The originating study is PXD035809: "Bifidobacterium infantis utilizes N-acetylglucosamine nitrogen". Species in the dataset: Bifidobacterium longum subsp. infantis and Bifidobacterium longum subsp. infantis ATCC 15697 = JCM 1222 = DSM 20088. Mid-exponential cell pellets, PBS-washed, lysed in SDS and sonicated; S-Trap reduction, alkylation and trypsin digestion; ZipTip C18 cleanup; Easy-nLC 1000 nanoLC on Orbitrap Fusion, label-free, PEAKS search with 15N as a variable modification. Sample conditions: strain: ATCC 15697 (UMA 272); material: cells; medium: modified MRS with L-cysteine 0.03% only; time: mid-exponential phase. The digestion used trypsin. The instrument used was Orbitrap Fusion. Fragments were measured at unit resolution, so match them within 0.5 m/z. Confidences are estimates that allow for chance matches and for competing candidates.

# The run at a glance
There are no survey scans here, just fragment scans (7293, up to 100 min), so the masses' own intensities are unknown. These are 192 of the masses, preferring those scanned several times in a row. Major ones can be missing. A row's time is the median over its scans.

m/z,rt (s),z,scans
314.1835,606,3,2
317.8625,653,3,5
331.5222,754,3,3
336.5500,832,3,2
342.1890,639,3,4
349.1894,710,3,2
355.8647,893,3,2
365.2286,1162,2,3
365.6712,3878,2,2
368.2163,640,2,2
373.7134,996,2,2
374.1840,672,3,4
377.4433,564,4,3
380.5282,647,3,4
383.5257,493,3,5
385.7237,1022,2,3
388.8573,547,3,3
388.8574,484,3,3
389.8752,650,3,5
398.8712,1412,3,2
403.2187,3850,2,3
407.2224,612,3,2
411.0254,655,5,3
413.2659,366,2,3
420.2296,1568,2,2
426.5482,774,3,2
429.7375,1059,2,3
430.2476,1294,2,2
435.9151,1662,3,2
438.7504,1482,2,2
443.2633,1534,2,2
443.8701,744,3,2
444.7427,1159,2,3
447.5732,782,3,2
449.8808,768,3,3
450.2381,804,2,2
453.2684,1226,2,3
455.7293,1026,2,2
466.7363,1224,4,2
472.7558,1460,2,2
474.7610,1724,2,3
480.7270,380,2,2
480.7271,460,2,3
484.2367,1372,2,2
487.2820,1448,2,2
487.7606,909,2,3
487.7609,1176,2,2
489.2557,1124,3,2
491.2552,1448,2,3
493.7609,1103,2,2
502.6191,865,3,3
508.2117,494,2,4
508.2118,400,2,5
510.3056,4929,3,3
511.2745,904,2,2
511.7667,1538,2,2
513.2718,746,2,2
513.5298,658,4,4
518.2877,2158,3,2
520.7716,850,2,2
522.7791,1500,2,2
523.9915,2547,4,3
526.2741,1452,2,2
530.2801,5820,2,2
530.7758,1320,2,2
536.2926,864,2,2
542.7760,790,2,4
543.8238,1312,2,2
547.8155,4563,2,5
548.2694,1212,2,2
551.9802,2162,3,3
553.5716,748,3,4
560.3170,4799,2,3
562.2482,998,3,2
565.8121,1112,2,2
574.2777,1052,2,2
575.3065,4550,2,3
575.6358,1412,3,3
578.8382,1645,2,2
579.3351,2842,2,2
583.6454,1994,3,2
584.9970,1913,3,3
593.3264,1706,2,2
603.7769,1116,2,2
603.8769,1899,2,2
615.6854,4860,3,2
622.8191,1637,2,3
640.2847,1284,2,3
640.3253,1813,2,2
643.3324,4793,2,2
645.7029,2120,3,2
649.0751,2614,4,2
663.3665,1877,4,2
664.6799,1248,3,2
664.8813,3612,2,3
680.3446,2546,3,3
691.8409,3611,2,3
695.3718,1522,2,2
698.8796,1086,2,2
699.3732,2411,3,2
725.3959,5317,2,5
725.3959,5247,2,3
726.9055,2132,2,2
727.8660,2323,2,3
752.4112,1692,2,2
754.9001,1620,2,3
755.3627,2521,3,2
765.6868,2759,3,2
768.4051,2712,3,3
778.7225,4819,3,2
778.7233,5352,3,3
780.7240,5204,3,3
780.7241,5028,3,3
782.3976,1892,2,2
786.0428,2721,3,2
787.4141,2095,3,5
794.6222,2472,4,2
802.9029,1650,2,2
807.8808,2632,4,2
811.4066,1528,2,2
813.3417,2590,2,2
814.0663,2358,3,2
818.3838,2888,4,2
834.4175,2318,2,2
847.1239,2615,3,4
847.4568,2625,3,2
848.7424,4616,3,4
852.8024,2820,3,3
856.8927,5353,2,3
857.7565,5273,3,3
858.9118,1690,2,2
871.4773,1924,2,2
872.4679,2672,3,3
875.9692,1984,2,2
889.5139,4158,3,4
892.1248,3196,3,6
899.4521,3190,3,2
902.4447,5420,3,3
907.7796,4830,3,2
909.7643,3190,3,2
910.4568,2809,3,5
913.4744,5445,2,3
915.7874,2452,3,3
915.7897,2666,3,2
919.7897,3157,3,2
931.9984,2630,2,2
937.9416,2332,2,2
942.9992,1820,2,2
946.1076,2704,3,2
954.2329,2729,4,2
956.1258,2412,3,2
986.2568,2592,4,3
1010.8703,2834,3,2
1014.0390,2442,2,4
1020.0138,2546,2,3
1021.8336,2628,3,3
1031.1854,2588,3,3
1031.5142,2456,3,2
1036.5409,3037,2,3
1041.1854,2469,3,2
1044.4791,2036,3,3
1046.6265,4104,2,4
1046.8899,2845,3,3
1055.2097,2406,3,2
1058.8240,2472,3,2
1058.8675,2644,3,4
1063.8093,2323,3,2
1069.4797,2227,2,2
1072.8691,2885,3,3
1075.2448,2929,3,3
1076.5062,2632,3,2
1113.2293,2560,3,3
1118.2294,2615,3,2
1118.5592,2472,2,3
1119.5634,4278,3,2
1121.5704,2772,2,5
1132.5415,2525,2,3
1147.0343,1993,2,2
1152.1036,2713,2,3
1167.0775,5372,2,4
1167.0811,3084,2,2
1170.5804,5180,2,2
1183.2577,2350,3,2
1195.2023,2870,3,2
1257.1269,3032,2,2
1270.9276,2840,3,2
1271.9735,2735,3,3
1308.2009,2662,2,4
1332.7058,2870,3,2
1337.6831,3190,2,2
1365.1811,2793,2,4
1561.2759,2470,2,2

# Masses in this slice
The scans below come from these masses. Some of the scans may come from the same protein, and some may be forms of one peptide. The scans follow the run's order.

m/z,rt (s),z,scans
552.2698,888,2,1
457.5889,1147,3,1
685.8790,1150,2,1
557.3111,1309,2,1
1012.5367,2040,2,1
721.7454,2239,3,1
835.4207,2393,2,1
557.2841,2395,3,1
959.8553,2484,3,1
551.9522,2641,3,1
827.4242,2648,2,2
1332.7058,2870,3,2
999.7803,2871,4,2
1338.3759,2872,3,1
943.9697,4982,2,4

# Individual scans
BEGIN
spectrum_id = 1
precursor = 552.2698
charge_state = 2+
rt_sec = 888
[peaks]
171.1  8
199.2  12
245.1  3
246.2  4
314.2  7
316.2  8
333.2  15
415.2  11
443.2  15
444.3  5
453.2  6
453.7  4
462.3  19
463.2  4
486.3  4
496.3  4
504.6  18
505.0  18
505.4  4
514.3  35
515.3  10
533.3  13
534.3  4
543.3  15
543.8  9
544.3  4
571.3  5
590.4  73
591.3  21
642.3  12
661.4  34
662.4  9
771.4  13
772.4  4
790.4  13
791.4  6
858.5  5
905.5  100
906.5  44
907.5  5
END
Ions assigned:
m/z 246.2: y2 +AR
m/z 333.2: y3 +S
m/z 462.3: y4 +E
m/z 533.3: y5 +A
m/z 590.4: y6 +G
m/z 661.4: y7 +A
m/z 790.4: y8 +E
m/z 905.5: y9 +D
m/z 453.2: y9 2+
m/z 199.2: b2 +VV
m/z 314.2: b3 +D
m/z 443.2: b4 +E
m/z 514.3: b5 +A
m/z 571.3: b6 +G
m/z 642.3: b7 +A
m/z 771.4: b8 +E
m/z 858.5: b9 +S
m/z 316.2: y3-NH3
m/z 496.3: b5-H2O
m/z 171.1: a2
m/z 415.2: a4
m/z 486.3: a5
m/z 463.2: y4 iso1
m/z 534.3: y5 iso1
m/z 591.3: y6 iso1
m/z 662.4: y7 iso1
m/z 791.4: y8 iso1
m/z 906.5: y9 iso1
Plausible peptides:
- VVDEAGAESAR, probability 0.99
From: Carbamoyl phosphate synthase large chain (carB, B7GPW2)

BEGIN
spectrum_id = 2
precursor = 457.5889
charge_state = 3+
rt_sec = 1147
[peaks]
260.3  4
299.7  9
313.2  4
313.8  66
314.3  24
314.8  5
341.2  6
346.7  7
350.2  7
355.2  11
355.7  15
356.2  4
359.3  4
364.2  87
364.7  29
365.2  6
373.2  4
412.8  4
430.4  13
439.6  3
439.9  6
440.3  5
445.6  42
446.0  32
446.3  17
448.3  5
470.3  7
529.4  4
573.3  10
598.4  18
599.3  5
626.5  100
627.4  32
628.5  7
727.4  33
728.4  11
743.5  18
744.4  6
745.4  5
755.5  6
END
Ions assigned:
m/z 260.3: y2 +LK
m/z 430.4: y4 +AV
m/z 529.4: y5 +V
m/z 626.5: y6 +P
m/z 313.8: y6 2+
m/z 755.5: y7 +E
m/z 373.2: b6 2+
m/z 470.3: b4-H2O
m/z 598.4: b5-H2O
m/z 364.2: b6-H2O 2+
m/z 627.4: y6 iso1
Plausible peptides:
- EKTEQEPVAVLK, probability 0.99
From: Small ribosomal subunit protein uS7 (rpsG, B7GU48)

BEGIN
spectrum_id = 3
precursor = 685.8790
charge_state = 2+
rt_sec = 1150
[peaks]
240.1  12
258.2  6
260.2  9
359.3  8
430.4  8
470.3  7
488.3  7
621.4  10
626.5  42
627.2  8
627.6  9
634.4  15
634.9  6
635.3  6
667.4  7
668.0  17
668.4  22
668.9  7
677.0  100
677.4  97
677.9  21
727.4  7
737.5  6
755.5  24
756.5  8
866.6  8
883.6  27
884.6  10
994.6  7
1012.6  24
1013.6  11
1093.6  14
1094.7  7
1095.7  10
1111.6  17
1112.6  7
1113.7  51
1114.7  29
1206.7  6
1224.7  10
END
The same neutral mass as scan 2, at another charge and at about the same time. The peaks in common include that scan's y2, y4, y6 and y7.
Ions assigned:
m/z 260.2: y2 +LK
m/z 430.4: y4 +AV
m/z 626.5: y6 +PV
m/z 755.5: y7 +E
m/z 883.6: y8 +Q
m/z 1012.6: y9 +E
m/z 1113.7: y10 +T
m/z 621.4: y11 2+ +K
m/z 258.2: b2 +EK
m/z 488.3: b4 +TE
m/z 1111.6: b10
m/z 1224.7: b11 +L
m/z 737.5: y7-H2O
m/z 866.6: y8-NH3
m/z 1095.7: y10-H2O
m/z 240.1: b2-H2O
m/z 470.3: b4-H2O
m/z 727.4: b6-H2O
m/z 1093.6: b10-H2O
m/z 1206.7: b11-H2O
m/z 359.3: b3 or y3
m/z 677.0: parent-H2O 2+
m/z 756.5: y7 iso1
m/z 884.6: y8 iso1
m/z 1013.6: y9 iso1
m/z 1112.6: b10 iso1
m/z 1114.7: y10 iso1
Plausible peptides:
- EKTEQEPVAVLK, probability 0.99
From: Small ribosomal subunit protein uS7 (rpsG, B7GU48)

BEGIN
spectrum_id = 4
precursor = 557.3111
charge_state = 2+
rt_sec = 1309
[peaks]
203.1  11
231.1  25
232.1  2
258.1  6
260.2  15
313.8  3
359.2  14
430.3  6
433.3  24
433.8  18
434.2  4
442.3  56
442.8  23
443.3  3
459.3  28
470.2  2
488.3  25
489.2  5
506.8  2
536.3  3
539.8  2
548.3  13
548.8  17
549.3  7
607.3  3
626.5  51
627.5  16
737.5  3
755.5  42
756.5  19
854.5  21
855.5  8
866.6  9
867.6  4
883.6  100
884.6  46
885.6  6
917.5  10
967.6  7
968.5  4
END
Compared with scan 3, the neutral mass is about 257.14 Da lighter. Recurring here: scan 3's y2, y4, y6, y7 and y8. Shifted by that mass: scan 3's b4 to 231.1 (b2 here), b10 to 854.5 (b8 here), b11 to 967.6 (b9 here).
Ions assigned:
m/z 260.2: y2 +LK
m/z 430.3: y4 +AV
m/z 626.5: y6 +PV
m/z 313.8: y6 2+
m/z 755.5: y7 +E
m/z 883.6: y8 +Q
m/z 442.3: y8 2+
m/z 506.8: y9 2+ +E
m/z 231.1: b2 +TE
m/z 359.2: b3 +Q
m/z 488.3: b4 +E
m/z 854.5: b8
m/z 967.6: b9 +L
m/z 866.6: y8-NH3
m/z 433.3: y8-H2O 2+
m/z 470.2: b4-H2O
m/z 203.1: a2
m/z 548.3: parent-H2O 2+
m/z 489.2: b4 iso1
m/z 627.5: y6 iso1
m/z 756.5: y7 iso1
m/z 855.5: b8 iso1
m/z 867.6: y8-NH3 iso1
m/z 884.6: y8 iso1
m/z 968.5: b9 iso1
Plausible peptides:
- TEQEPVAVLK, probability 0.99
From: Small ribosomal subunit protein uS7 (rpsG, B7GU48)

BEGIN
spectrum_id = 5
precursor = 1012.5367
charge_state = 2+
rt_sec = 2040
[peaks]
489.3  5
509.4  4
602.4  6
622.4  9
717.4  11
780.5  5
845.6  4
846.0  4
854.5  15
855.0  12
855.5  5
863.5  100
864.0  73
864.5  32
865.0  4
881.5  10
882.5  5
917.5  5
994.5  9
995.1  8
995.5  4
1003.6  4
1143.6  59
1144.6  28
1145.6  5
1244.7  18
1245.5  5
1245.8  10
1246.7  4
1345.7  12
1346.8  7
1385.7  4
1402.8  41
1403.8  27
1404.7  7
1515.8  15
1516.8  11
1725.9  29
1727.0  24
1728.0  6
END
Ions assigned:
m/z 489.3: y4
m/z 602.4: y5 +L
m/z 717.4: y6 +D
m/z 917.5: y8 +SI
m/z 1143.6: y10 +PE
m/z 1244.7: y11 +T
m/z 1345.7: y12 +T
m/z 1402.8: y13 +G
m/z 1515.8: y14 +L
m/z 1725.9: y16 +PI
m/z 509.4: b6
m/z 622.4: b7 +L
m/z 780.5: b9 +GT
m/z 881.5: b10 +T
m/z 1385.7: y13-NH3
m/z 854.5: y16-H2O 2+
m/z 863.5: y16 2+ or b10-H2O
m/z 1003.6: parent-H2O 2+
m/z 882.5: b10 iso1
m/z 1144.6: y10 iso1
m/z 1245.5: y11 iso1
m/z 1346.8: y12 iso1
m/z 1403.8: y13 iso1
m/z 1516.8: y14 iso1
m/z 1727.0: y16 iso1
Plausible peptides:
- AAGVPILGTTPESIDLAENR, probability 0.99
From: Carbamoyl phosphate synthase large chain (carB, B7GPW2)

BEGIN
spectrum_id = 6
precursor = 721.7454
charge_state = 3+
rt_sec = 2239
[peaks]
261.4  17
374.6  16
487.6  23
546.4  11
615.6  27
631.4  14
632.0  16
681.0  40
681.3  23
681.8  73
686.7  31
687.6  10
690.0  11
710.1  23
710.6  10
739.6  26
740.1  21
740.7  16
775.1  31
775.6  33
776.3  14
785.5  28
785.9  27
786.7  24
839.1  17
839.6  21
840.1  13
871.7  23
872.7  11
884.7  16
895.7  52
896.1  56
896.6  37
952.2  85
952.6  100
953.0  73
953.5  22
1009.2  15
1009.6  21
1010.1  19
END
Ions assigned:
m/z 261.4: y2 +NK
m/z 374.6: y3 +I
m/z 487.6: y4 +L
m/z 615.6: y5 +Q
m/z 686.7: y6 +A
m/z 785.5: y7 +V
m/z 884.7: y8 +V
m/z 871.7: b8
m/z 690.0: b13 2+
m/z 739.6: b14 2+ +V
m/z 775.1: b15 2+ +A
m/z 839.1: b16 2+ +Q
m/z 895.7: b17 2+ +L
m/z 952.2: b18 2+ +I
m/z 1009.2: b19 2+ +N
m/z 681.3: b13-H2O 2+
m/z 546.4: b5 or b10 2+
m/z 687.6: y6 iso1
m/z 872.7: b8 iso1
Plausible peptides:
- HVVLPDPIYGSTVVAQLINK, probability 0.99
From: Small ribosomal subunit protein uS7 (rpsG, B7GU48)

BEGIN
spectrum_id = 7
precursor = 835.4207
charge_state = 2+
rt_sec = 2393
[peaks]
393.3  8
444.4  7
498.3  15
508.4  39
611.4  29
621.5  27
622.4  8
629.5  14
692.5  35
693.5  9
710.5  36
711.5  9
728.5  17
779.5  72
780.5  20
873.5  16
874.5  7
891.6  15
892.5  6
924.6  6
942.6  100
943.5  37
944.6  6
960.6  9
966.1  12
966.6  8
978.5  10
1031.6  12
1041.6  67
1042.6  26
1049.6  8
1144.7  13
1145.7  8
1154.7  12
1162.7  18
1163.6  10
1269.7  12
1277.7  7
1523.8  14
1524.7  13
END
Ions assigned:
m/z 393.3: y3 +M[+15.9949]VK
m/z 508.4: y4 +D
m/z 621.5: y5 +L
m/z 692.5: y6 +A
m/z 779.5: y7 +S
m/z 942.6: y8 +Y
m/z 1041.6: y9 +V
m/z 1154.7: y10 +I
m/z 1269.7: y11 +D
m/z 629.5: b6
m/z 728.5: b7 +V
m/z 891.6: b8 +Y
m/z 978.5: b9 +S
m/z 1049.6: b10 +A
m/z 1162.7: b11 +L
m/z 1277.7: b12 +D
m/z 1523.8: b14 +M[+15.9949]V
m/z 924.6: y8-H2O
m/z 498.3: b5-H2O
m/z 611.4: b6-H2O
m/z 710.5: b7-H2O
m/z 873.5: b8-H2O
m/z 960.6: b9-H2O
m/z 1031.6: b10-H2O
m/z 1144.7: b11-H2O
m/z 622.4: y5 iso1
m/z 693.5: y6 iso1
m/z 711.5: b7-H2O iso1
m/z 780.5: y7 iso1
m/z 892.5: b8 iso1
m/z 943.5: y8 iso1
m/z 1042.6: y9 iso1
m/z 1163.6: b11 iso1
m/z 1524.7: b14 iso1
Plausible peptides:
- SIAEDIVYSALDM[+15.9949]VK, probability 0.99
From: Small ribosomal subunit protein uS7 (rpsG, B7GU48)

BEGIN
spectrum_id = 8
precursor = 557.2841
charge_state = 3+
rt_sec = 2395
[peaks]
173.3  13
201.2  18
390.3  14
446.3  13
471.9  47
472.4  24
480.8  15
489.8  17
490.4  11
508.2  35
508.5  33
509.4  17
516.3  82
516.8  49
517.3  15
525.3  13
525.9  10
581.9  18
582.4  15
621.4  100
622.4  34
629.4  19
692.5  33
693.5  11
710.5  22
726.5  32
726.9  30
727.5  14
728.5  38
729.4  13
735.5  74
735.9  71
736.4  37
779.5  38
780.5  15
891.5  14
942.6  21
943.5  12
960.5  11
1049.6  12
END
The same neutral mass as scan 7, at another charge and at about the same time. The peaks in common include that scan's b7, b8, b10, y4, y5, y6, y7 and y8.
Ions assigned:
m/z 508.2: y4
m/z 621.4: y5 +L
m/z 692.5: y6 +A
m/z 779.5: y7 +S
m/z 390.3: y7 2+
m/z 942.6: y8 +Y
m/z 471.9: y8 2+
m/z 735.5: y13 2+
m/z 201.2: b2 +SI
m/z 516.3: b5 +AED
m/z 629.4: b6 +I
m/z 728.5: b7 +V
m/z 891.5: b8 +Y
m/z 446.3: b8 2+
m/z 489.8: b9 2+ +S
m/z 1049.6: b10 +A
m/z 525.3: b10 2+
m/z 581.9: b11 2+ +L
m/z 710.5: b7-H2O
m/z 960.5: b9-H2O
m/z 480.8: b9-H2O 2+
m/z 173.3: a2
m/z 622.4: y5 iso1
m/z 693.5: y6 iso1
m/z 729.4: b7 iso1
m/z 780.5: y7 iso1
m/z 943.5: y8 iso1
Plausible peptides:
- SIAEDIVYSALDM[+15.9949]VK, probability 0.99
From: Small ribosomal subunit protein uS7 (rpsG, B7GU48)

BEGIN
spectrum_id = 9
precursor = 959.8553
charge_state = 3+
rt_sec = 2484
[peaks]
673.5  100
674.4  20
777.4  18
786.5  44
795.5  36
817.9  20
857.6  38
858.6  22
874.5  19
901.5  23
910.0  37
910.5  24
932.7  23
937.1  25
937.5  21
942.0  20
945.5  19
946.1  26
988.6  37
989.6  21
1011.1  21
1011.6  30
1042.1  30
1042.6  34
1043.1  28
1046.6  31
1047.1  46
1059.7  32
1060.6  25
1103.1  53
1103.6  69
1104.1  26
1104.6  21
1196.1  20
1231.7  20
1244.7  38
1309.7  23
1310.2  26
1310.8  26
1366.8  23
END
Ions assigned:
m/z 673.5: y7
m/z 786.5: y8 +L
m/z 857.6: y9 +A
m/z 988.6: y10 +M
m/z 1059.7: y11 +A
m/z 1244.7: y13 +NA
m/z 1042.1: y22 2+
m/z 795.5: b7
m/z 817.9: b16 2+
m/z 910.0: b18 2+ +NA
m/z 945.5: b19 2+ +A
m/z 1011.1: b20 2+ +M
m/z 1046.6: b21 2+ +A
m/z 1103.1: b22 2+ +L
m/z 1196.1: b24 2+ +GE
m/z 1231.7: b25 2+ +A
m/z 1309.7: b27 2+ +GV
m/z 777.4: b7-H2O
m/z 874.5: b17 2+ or b8-H2O
m/z 674.4: y7 iso1
m/z 858.6: y9 iso1
m/z 989.6: y10 iso1
m/z 1060.6: y11 iso1
Plausible peptides:
- ERPDALLPTLGGQTALNAAMALGEAGVLK, probability 0.90
From: Carbamoyl phosphate synthase large chain (carB, B7GPW2)

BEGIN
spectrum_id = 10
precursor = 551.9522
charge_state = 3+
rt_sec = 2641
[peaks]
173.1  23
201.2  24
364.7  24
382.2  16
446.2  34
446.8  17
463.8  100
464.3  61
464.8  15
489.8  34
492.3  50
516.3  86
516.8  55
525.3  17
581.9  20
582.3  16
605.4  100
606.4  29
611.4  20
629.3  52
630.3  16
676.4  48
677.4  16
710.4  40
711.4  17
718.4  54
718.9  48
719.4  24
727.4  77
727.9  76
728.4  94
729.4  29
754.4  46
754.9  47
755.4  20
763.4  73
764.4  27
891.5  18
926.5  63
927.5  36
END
Against scan 7, this peptide measures about 15.99 Da lighter. Shared peaks include that scan's b6, b7 and b8. Moved by the same mass: scan 7's y4 to 492.3, y5 to 605.4, y6 to 676.4, y7 to 763.4, y8 to 926.5.
Ions assigned:
m/z 492.3: y4
m/z 605.4: y5 +L
m/z 676.4: y6 +A
m/z 763.4: y7 +S
m/z 382.2: y7 2+
m/z 926.5: y8 +Y
m/z 463.8: y8 2+
m/z 727.4: y13 2+
m/z 201.2: b2 +SI
m/z 516.3: b5 +AED
m/z 629.3: b6 +I
m/z 728.4: b7 +V
m/z 364.7: b7 2+
m/z 891.5: b8 +Y
m/z 446.2: b8 2+
m/z 489.8: b9 2+ +S
m/z 525.3: b10 2+ +A
m/z 581.9: b11 2+ +L
m/z 754.4: b14 2+ +DMV
m/z 611.4: b6-H2O
m/z 173.1: a2
m/z 606.4: y5 iso1
m/z 630.3: b6 iso1
m/z 677.4: y6 iso1
m/z 729.4: b7 iso1
m/z 764.4: y7 iso1
m/z 927.5: y8 iso1
Plausible peptides:
- SIAEDIVYSALDMVK, probability 0.99
From: Small ribosomal subunit protein uS7 (rpsG, B7GU48)

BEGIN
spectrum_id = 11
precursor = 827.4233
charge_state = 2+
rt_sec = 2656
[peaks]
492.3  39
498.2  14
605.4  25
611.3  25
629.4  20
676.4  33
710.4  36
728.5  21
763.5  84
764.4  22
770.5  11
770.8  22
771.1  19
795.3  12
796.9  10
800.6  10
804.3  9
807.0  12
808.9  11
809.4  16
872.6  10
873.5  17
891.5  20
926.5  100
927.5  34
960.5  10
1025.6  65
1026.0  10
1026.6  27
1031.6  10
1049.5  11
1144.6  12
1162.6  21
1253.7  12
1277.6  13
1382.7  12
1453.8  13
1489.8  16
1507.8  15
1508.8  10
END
Same neutral mass as scan 10, at another charge and at about the same time. The peaks in common include scan 10's b6, b7, b8, y4, y5, y6, y7 and y8.
Ions assigned:
m/z 492.3: y4
m/z 605.4: y5 +L
m/z 676.4: y6 +A
m/z 763.5: y7 +S
m/z 926.5: y8 +Y
m/z 1025.6: y9 +V
m/z 1253.7: y11 +DI
m/z 1382.7: y12 +E
m/z 1453.8: y13 +A
m/z 629.4: b6
m/z 728.5: b7 +V
m/z 891.5: b8 +Y
m/z 1049.5: b10 +SA
m/z 1162.6: b11 +L
m/z 1277.6: b12 +D
m/z 1507.8: b14 +MV
m/z 498.2: b5-H2O
m/z 611.3: b6-H2O
m/z 710.4: b7-H2O
m/z 873.5: b8-H2O
m/z 960.5: b9-H2O
m/z 1031.6: b10-H2O
m/z 1144.6: b11-H2O
m/z 1489.8: b14-H2O
m/z 764.4: y7 iso1
m/z 927.5: y8 iso1
m/z 1508.8: b14 iso1
Plausible peptides:
- SIAEDIVYSALDMVK, probability 0.99
From: Small ribosomal subunit protein uS7 (rpsG, B7GU48)

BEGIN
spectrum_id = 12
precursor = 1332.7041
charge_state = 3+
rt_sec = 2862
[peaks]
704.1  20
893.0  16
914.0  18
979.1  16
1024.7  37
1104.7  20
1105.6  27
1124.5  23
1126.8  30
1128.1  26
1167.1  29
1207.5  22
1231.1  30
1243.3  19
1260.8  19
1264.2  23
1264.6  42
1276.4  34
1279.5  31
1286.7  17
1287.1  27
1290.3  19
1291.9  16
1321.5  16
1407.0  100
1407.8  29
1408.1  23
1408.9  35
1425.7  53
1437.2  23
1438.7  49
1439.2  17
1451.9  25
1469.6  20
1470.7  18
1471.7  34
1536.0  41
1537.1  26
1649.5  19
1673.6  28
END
Ions assigned:
m/z 1024.7: y9
m/z 1407.0: y13
m/z 704.1: y13 2+
m/z 1536.0: y14 +E
m/z 1264.6: y23 2+
m/z 1469.6: b14
m/z 1231.1: b23 2+
m/z 1291.9: y12-H2O
m/z 1104.7: b11-H2O
m/z 1105.6: b11-NH3
m/z 1451.9: b14-H2O
m/z 1286.7: b24-H2O 2+
m/z 1407.8: y13 iso1
m/z 1470.7: b14 iso1
m/z 1537.1: y14 iso1
Plausible peptides:
- VILVNSNPATIMTDPEMADATYIEPIATPILEQIIAK, probability 0.60
From: Carbamoyl phosphate synthase large chain (carB, B7GPW2), if the peptide is right

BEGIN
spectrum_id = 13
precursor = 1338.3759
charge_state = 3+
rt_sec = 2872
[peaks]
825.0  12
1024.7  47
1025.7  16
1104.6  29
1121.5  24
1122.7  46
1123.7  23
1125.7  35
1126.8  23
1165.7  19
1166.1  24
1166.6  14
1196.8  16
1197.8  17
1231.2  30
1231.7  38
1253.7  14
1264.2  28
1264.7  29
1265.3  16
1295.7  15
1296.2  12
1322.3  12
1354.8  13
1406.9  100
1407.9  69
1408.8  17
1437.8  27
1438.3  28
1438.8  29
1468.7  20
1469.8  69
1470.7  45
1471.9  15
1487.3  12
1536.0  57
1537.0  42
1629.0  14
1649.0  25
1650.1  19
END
Ions assigned:
m/z 1024.7: y9
m/z 1125.7: y10 +T
m/z 1196.8: y11 +A
m/z 1406.9: y13 +PI
m/z 1536.0: y14 +E
m/z 1649.0: y15 +I
m/z 825.0: y15 2+
m/z 1122.7: b11
m/z 1253.7: b12 +M
m/z 1354.8: b13 +T
m/z 1469.8: b14 +D
m/z 1104.6: b11-H2O
m/z 1025.7: y9 iso1
m/z 1123.7: b11 iso1
m/z 1126.8: y10 iso1
m/z 1407.9: y13 iso1
m/z 1470.7: b14 iso1
m/z 1537.0: y14 iso1
m/z 1650.1: y15 iso1
Plausible peptides:
- VILVNSNPATIMTDPEM[+15.9949]ADATYIEPIATPILEQIIAK picked at isotope +1, probability 0.80
- VILVNSNPATIM[+15.9949]TDPEMADATYIEPIATPILEQIIAK picked at isotope +1, probability 0.05
These differ only in where the modification sits.
From: Carbamoyl phosphate synthase large chain (carB, B7GPW2)

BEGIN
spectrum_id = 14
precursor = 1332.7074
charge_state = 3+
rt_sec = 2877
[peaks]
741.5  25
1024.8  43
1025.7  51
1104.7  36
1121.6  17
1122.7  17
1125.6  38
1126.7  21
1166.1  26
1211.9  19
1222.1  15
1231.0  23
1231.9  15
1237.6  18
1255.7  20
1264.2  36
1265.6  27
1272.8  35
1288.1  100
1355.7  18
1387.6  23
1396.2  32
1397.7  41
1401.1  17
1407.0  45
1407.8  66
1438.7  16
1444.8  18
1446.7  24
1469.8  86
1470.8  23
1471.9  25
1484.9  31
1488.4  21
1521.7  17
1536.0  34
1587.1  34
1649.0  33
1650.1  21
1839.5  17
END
Ions assigned:
m/z 1024.8: y9
m/z 1125.6: y10 +T
m/z 1407.0: y13 +PIA
m/z 1536.0: y14 +E
m/z 1649.0: y15 +I
m/z 1264.2: y23 2+
m/z 1122.7: b11
m/z 1469.8: b14 +MTD
m/z 1231.0: b23 2+
m/z 1401.1: b26 2+ +EPI
m/z 1104.7: b11-H2O
m/z 1222.1: b23-H2O 2+
m/z 1126.7: y10 iso1
m/z 1470.8: b14 iso1
m/z 1650.1: y15 iso1
Plausible peptides:
- VILVNSNPATIMTDPEMADATYIEPIATPILEQIIAK, probability 0.60
From: Carbamoyl phosphate synthase large chain (carB, B7GPW2), if the peptide is right

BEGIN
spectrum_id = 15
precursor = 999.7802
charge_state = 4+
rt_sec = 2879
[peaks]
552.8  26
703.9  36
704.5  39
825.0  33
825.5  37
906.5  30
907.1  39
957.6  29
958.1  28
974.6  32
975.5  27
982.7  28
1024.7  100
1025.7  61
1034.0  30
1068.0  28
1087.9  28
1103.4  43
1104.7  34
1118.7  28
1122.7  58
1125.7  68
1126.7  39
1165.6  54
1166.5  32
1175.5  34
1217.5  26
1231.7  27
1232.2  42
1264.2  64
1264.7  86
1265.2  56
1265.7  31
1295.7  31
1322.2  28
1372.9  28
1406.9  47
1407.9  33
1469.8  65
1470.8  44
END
Ions assigned:
m/z 1024.7: y9
m/z 1125.7: y10 +T
m/z 1406.9: y13 +PIA
m/z 703.9: y13 2+
m/z 825.0: y15 2+ +IE
m/z 906.5: y16 2+ +Y
m/z 1264.2: y23 2+
m/z 1322.2: y24 2+ +D
m/z 1122.7: b11
m/z 1469.8: b14 +MTD
m/z 1295.7: b24 2+
m/z 1104.7: b11-H2O
m/z 1165.6: b22-H2O 2+
m/z 1025.7: y9 iso1
m/z 1126.7: y10 iso1
m/z 1407.9: y13 iso1
m/z 1470.8: b14 iso1
Plausible peptides:
- VILVNSNPATIMTDPEMADATYIEPIATPILEQIIAK, probability 0.60
From: Carbamoyl phosphate synthase large chain (carB, B7GPW2), if the peptide is right

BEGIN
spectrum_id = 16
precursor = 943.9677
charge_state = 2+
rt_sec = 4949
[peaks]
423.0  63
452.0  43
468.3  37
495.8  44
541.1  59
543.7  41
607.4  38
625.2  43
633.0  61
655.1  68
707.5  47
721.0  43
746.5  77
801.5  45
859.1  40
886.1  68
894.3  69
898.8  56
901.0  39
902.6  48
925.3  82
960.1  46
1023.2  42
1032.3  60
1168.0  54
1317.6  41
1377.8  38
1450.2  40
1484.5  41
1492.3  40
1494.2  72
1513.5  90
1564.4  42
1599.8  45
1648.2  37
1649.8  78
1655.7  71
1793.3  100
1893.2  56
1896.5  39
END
Ions assigned: none made
Plausible peptides: no confident match

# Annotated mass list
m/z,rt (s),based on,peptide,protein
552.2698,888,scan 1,VVDEAGAESAR,carB
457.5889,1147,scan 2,EKTEQEPVAVLK,rpsG
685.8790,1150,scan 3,EKTEQEPVAVLK,rpsG
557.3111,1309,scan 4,TEQEPVAVLK,rpsG
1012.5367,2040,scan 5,AAGVPILGTTPESIDLAENR,carB
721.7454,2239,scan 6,HVVLPDPIYGSTVVAQLINK,rpsG
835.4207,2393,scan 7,SIAEDIVYSALDM[+15.9949]VK,rpsG
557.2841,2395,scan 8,SIAEDIVYSALDM[+15.9949]VK,rpsG
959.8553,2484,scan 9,ERPDALLPTLGGQTALNAAMALGEAGVLK,carB
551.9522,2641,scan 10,SIAEDIVYSALDMVK,rpsG
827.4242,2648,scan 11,SIAEDIVYSALDMVK,rpsG
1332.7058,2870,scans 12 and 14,VILVNSNPATIMTDPEMADATYIEPIATPILEQIIAK (uncertain),"carB, if the peptide is right"
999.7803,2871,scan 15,VILVNSNPATIMTDPEMADATYIEPIATPILEQIIAK (uncertain),"carB, if the peptide is right"
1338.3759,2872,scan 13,VILVNSNPATIMTDPEM[+15.9949]ADATYIEPIATPILEQIIAK picked at isotope +1 (site uncertain),carB
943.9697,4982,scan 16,unknown,-

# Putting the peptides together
- Scans 1, 5, 9 and 13: 4 peptides of Carbamoyl phosphate synthase large chain (carB, B7GPW2). These scans cover residues 44-109, 135-145 and 658-677 of its 1127 residues. Scans 12, 14 and 15 may belong here too.
- Scans 2, 3, 4, 6, 7, 8, 10 and 11: 4 peptides of Small ribosomal subunit protein uS7 (rpsG, B7GU48). These scans cover residues 10-29 and 37-63 of its 156 residues.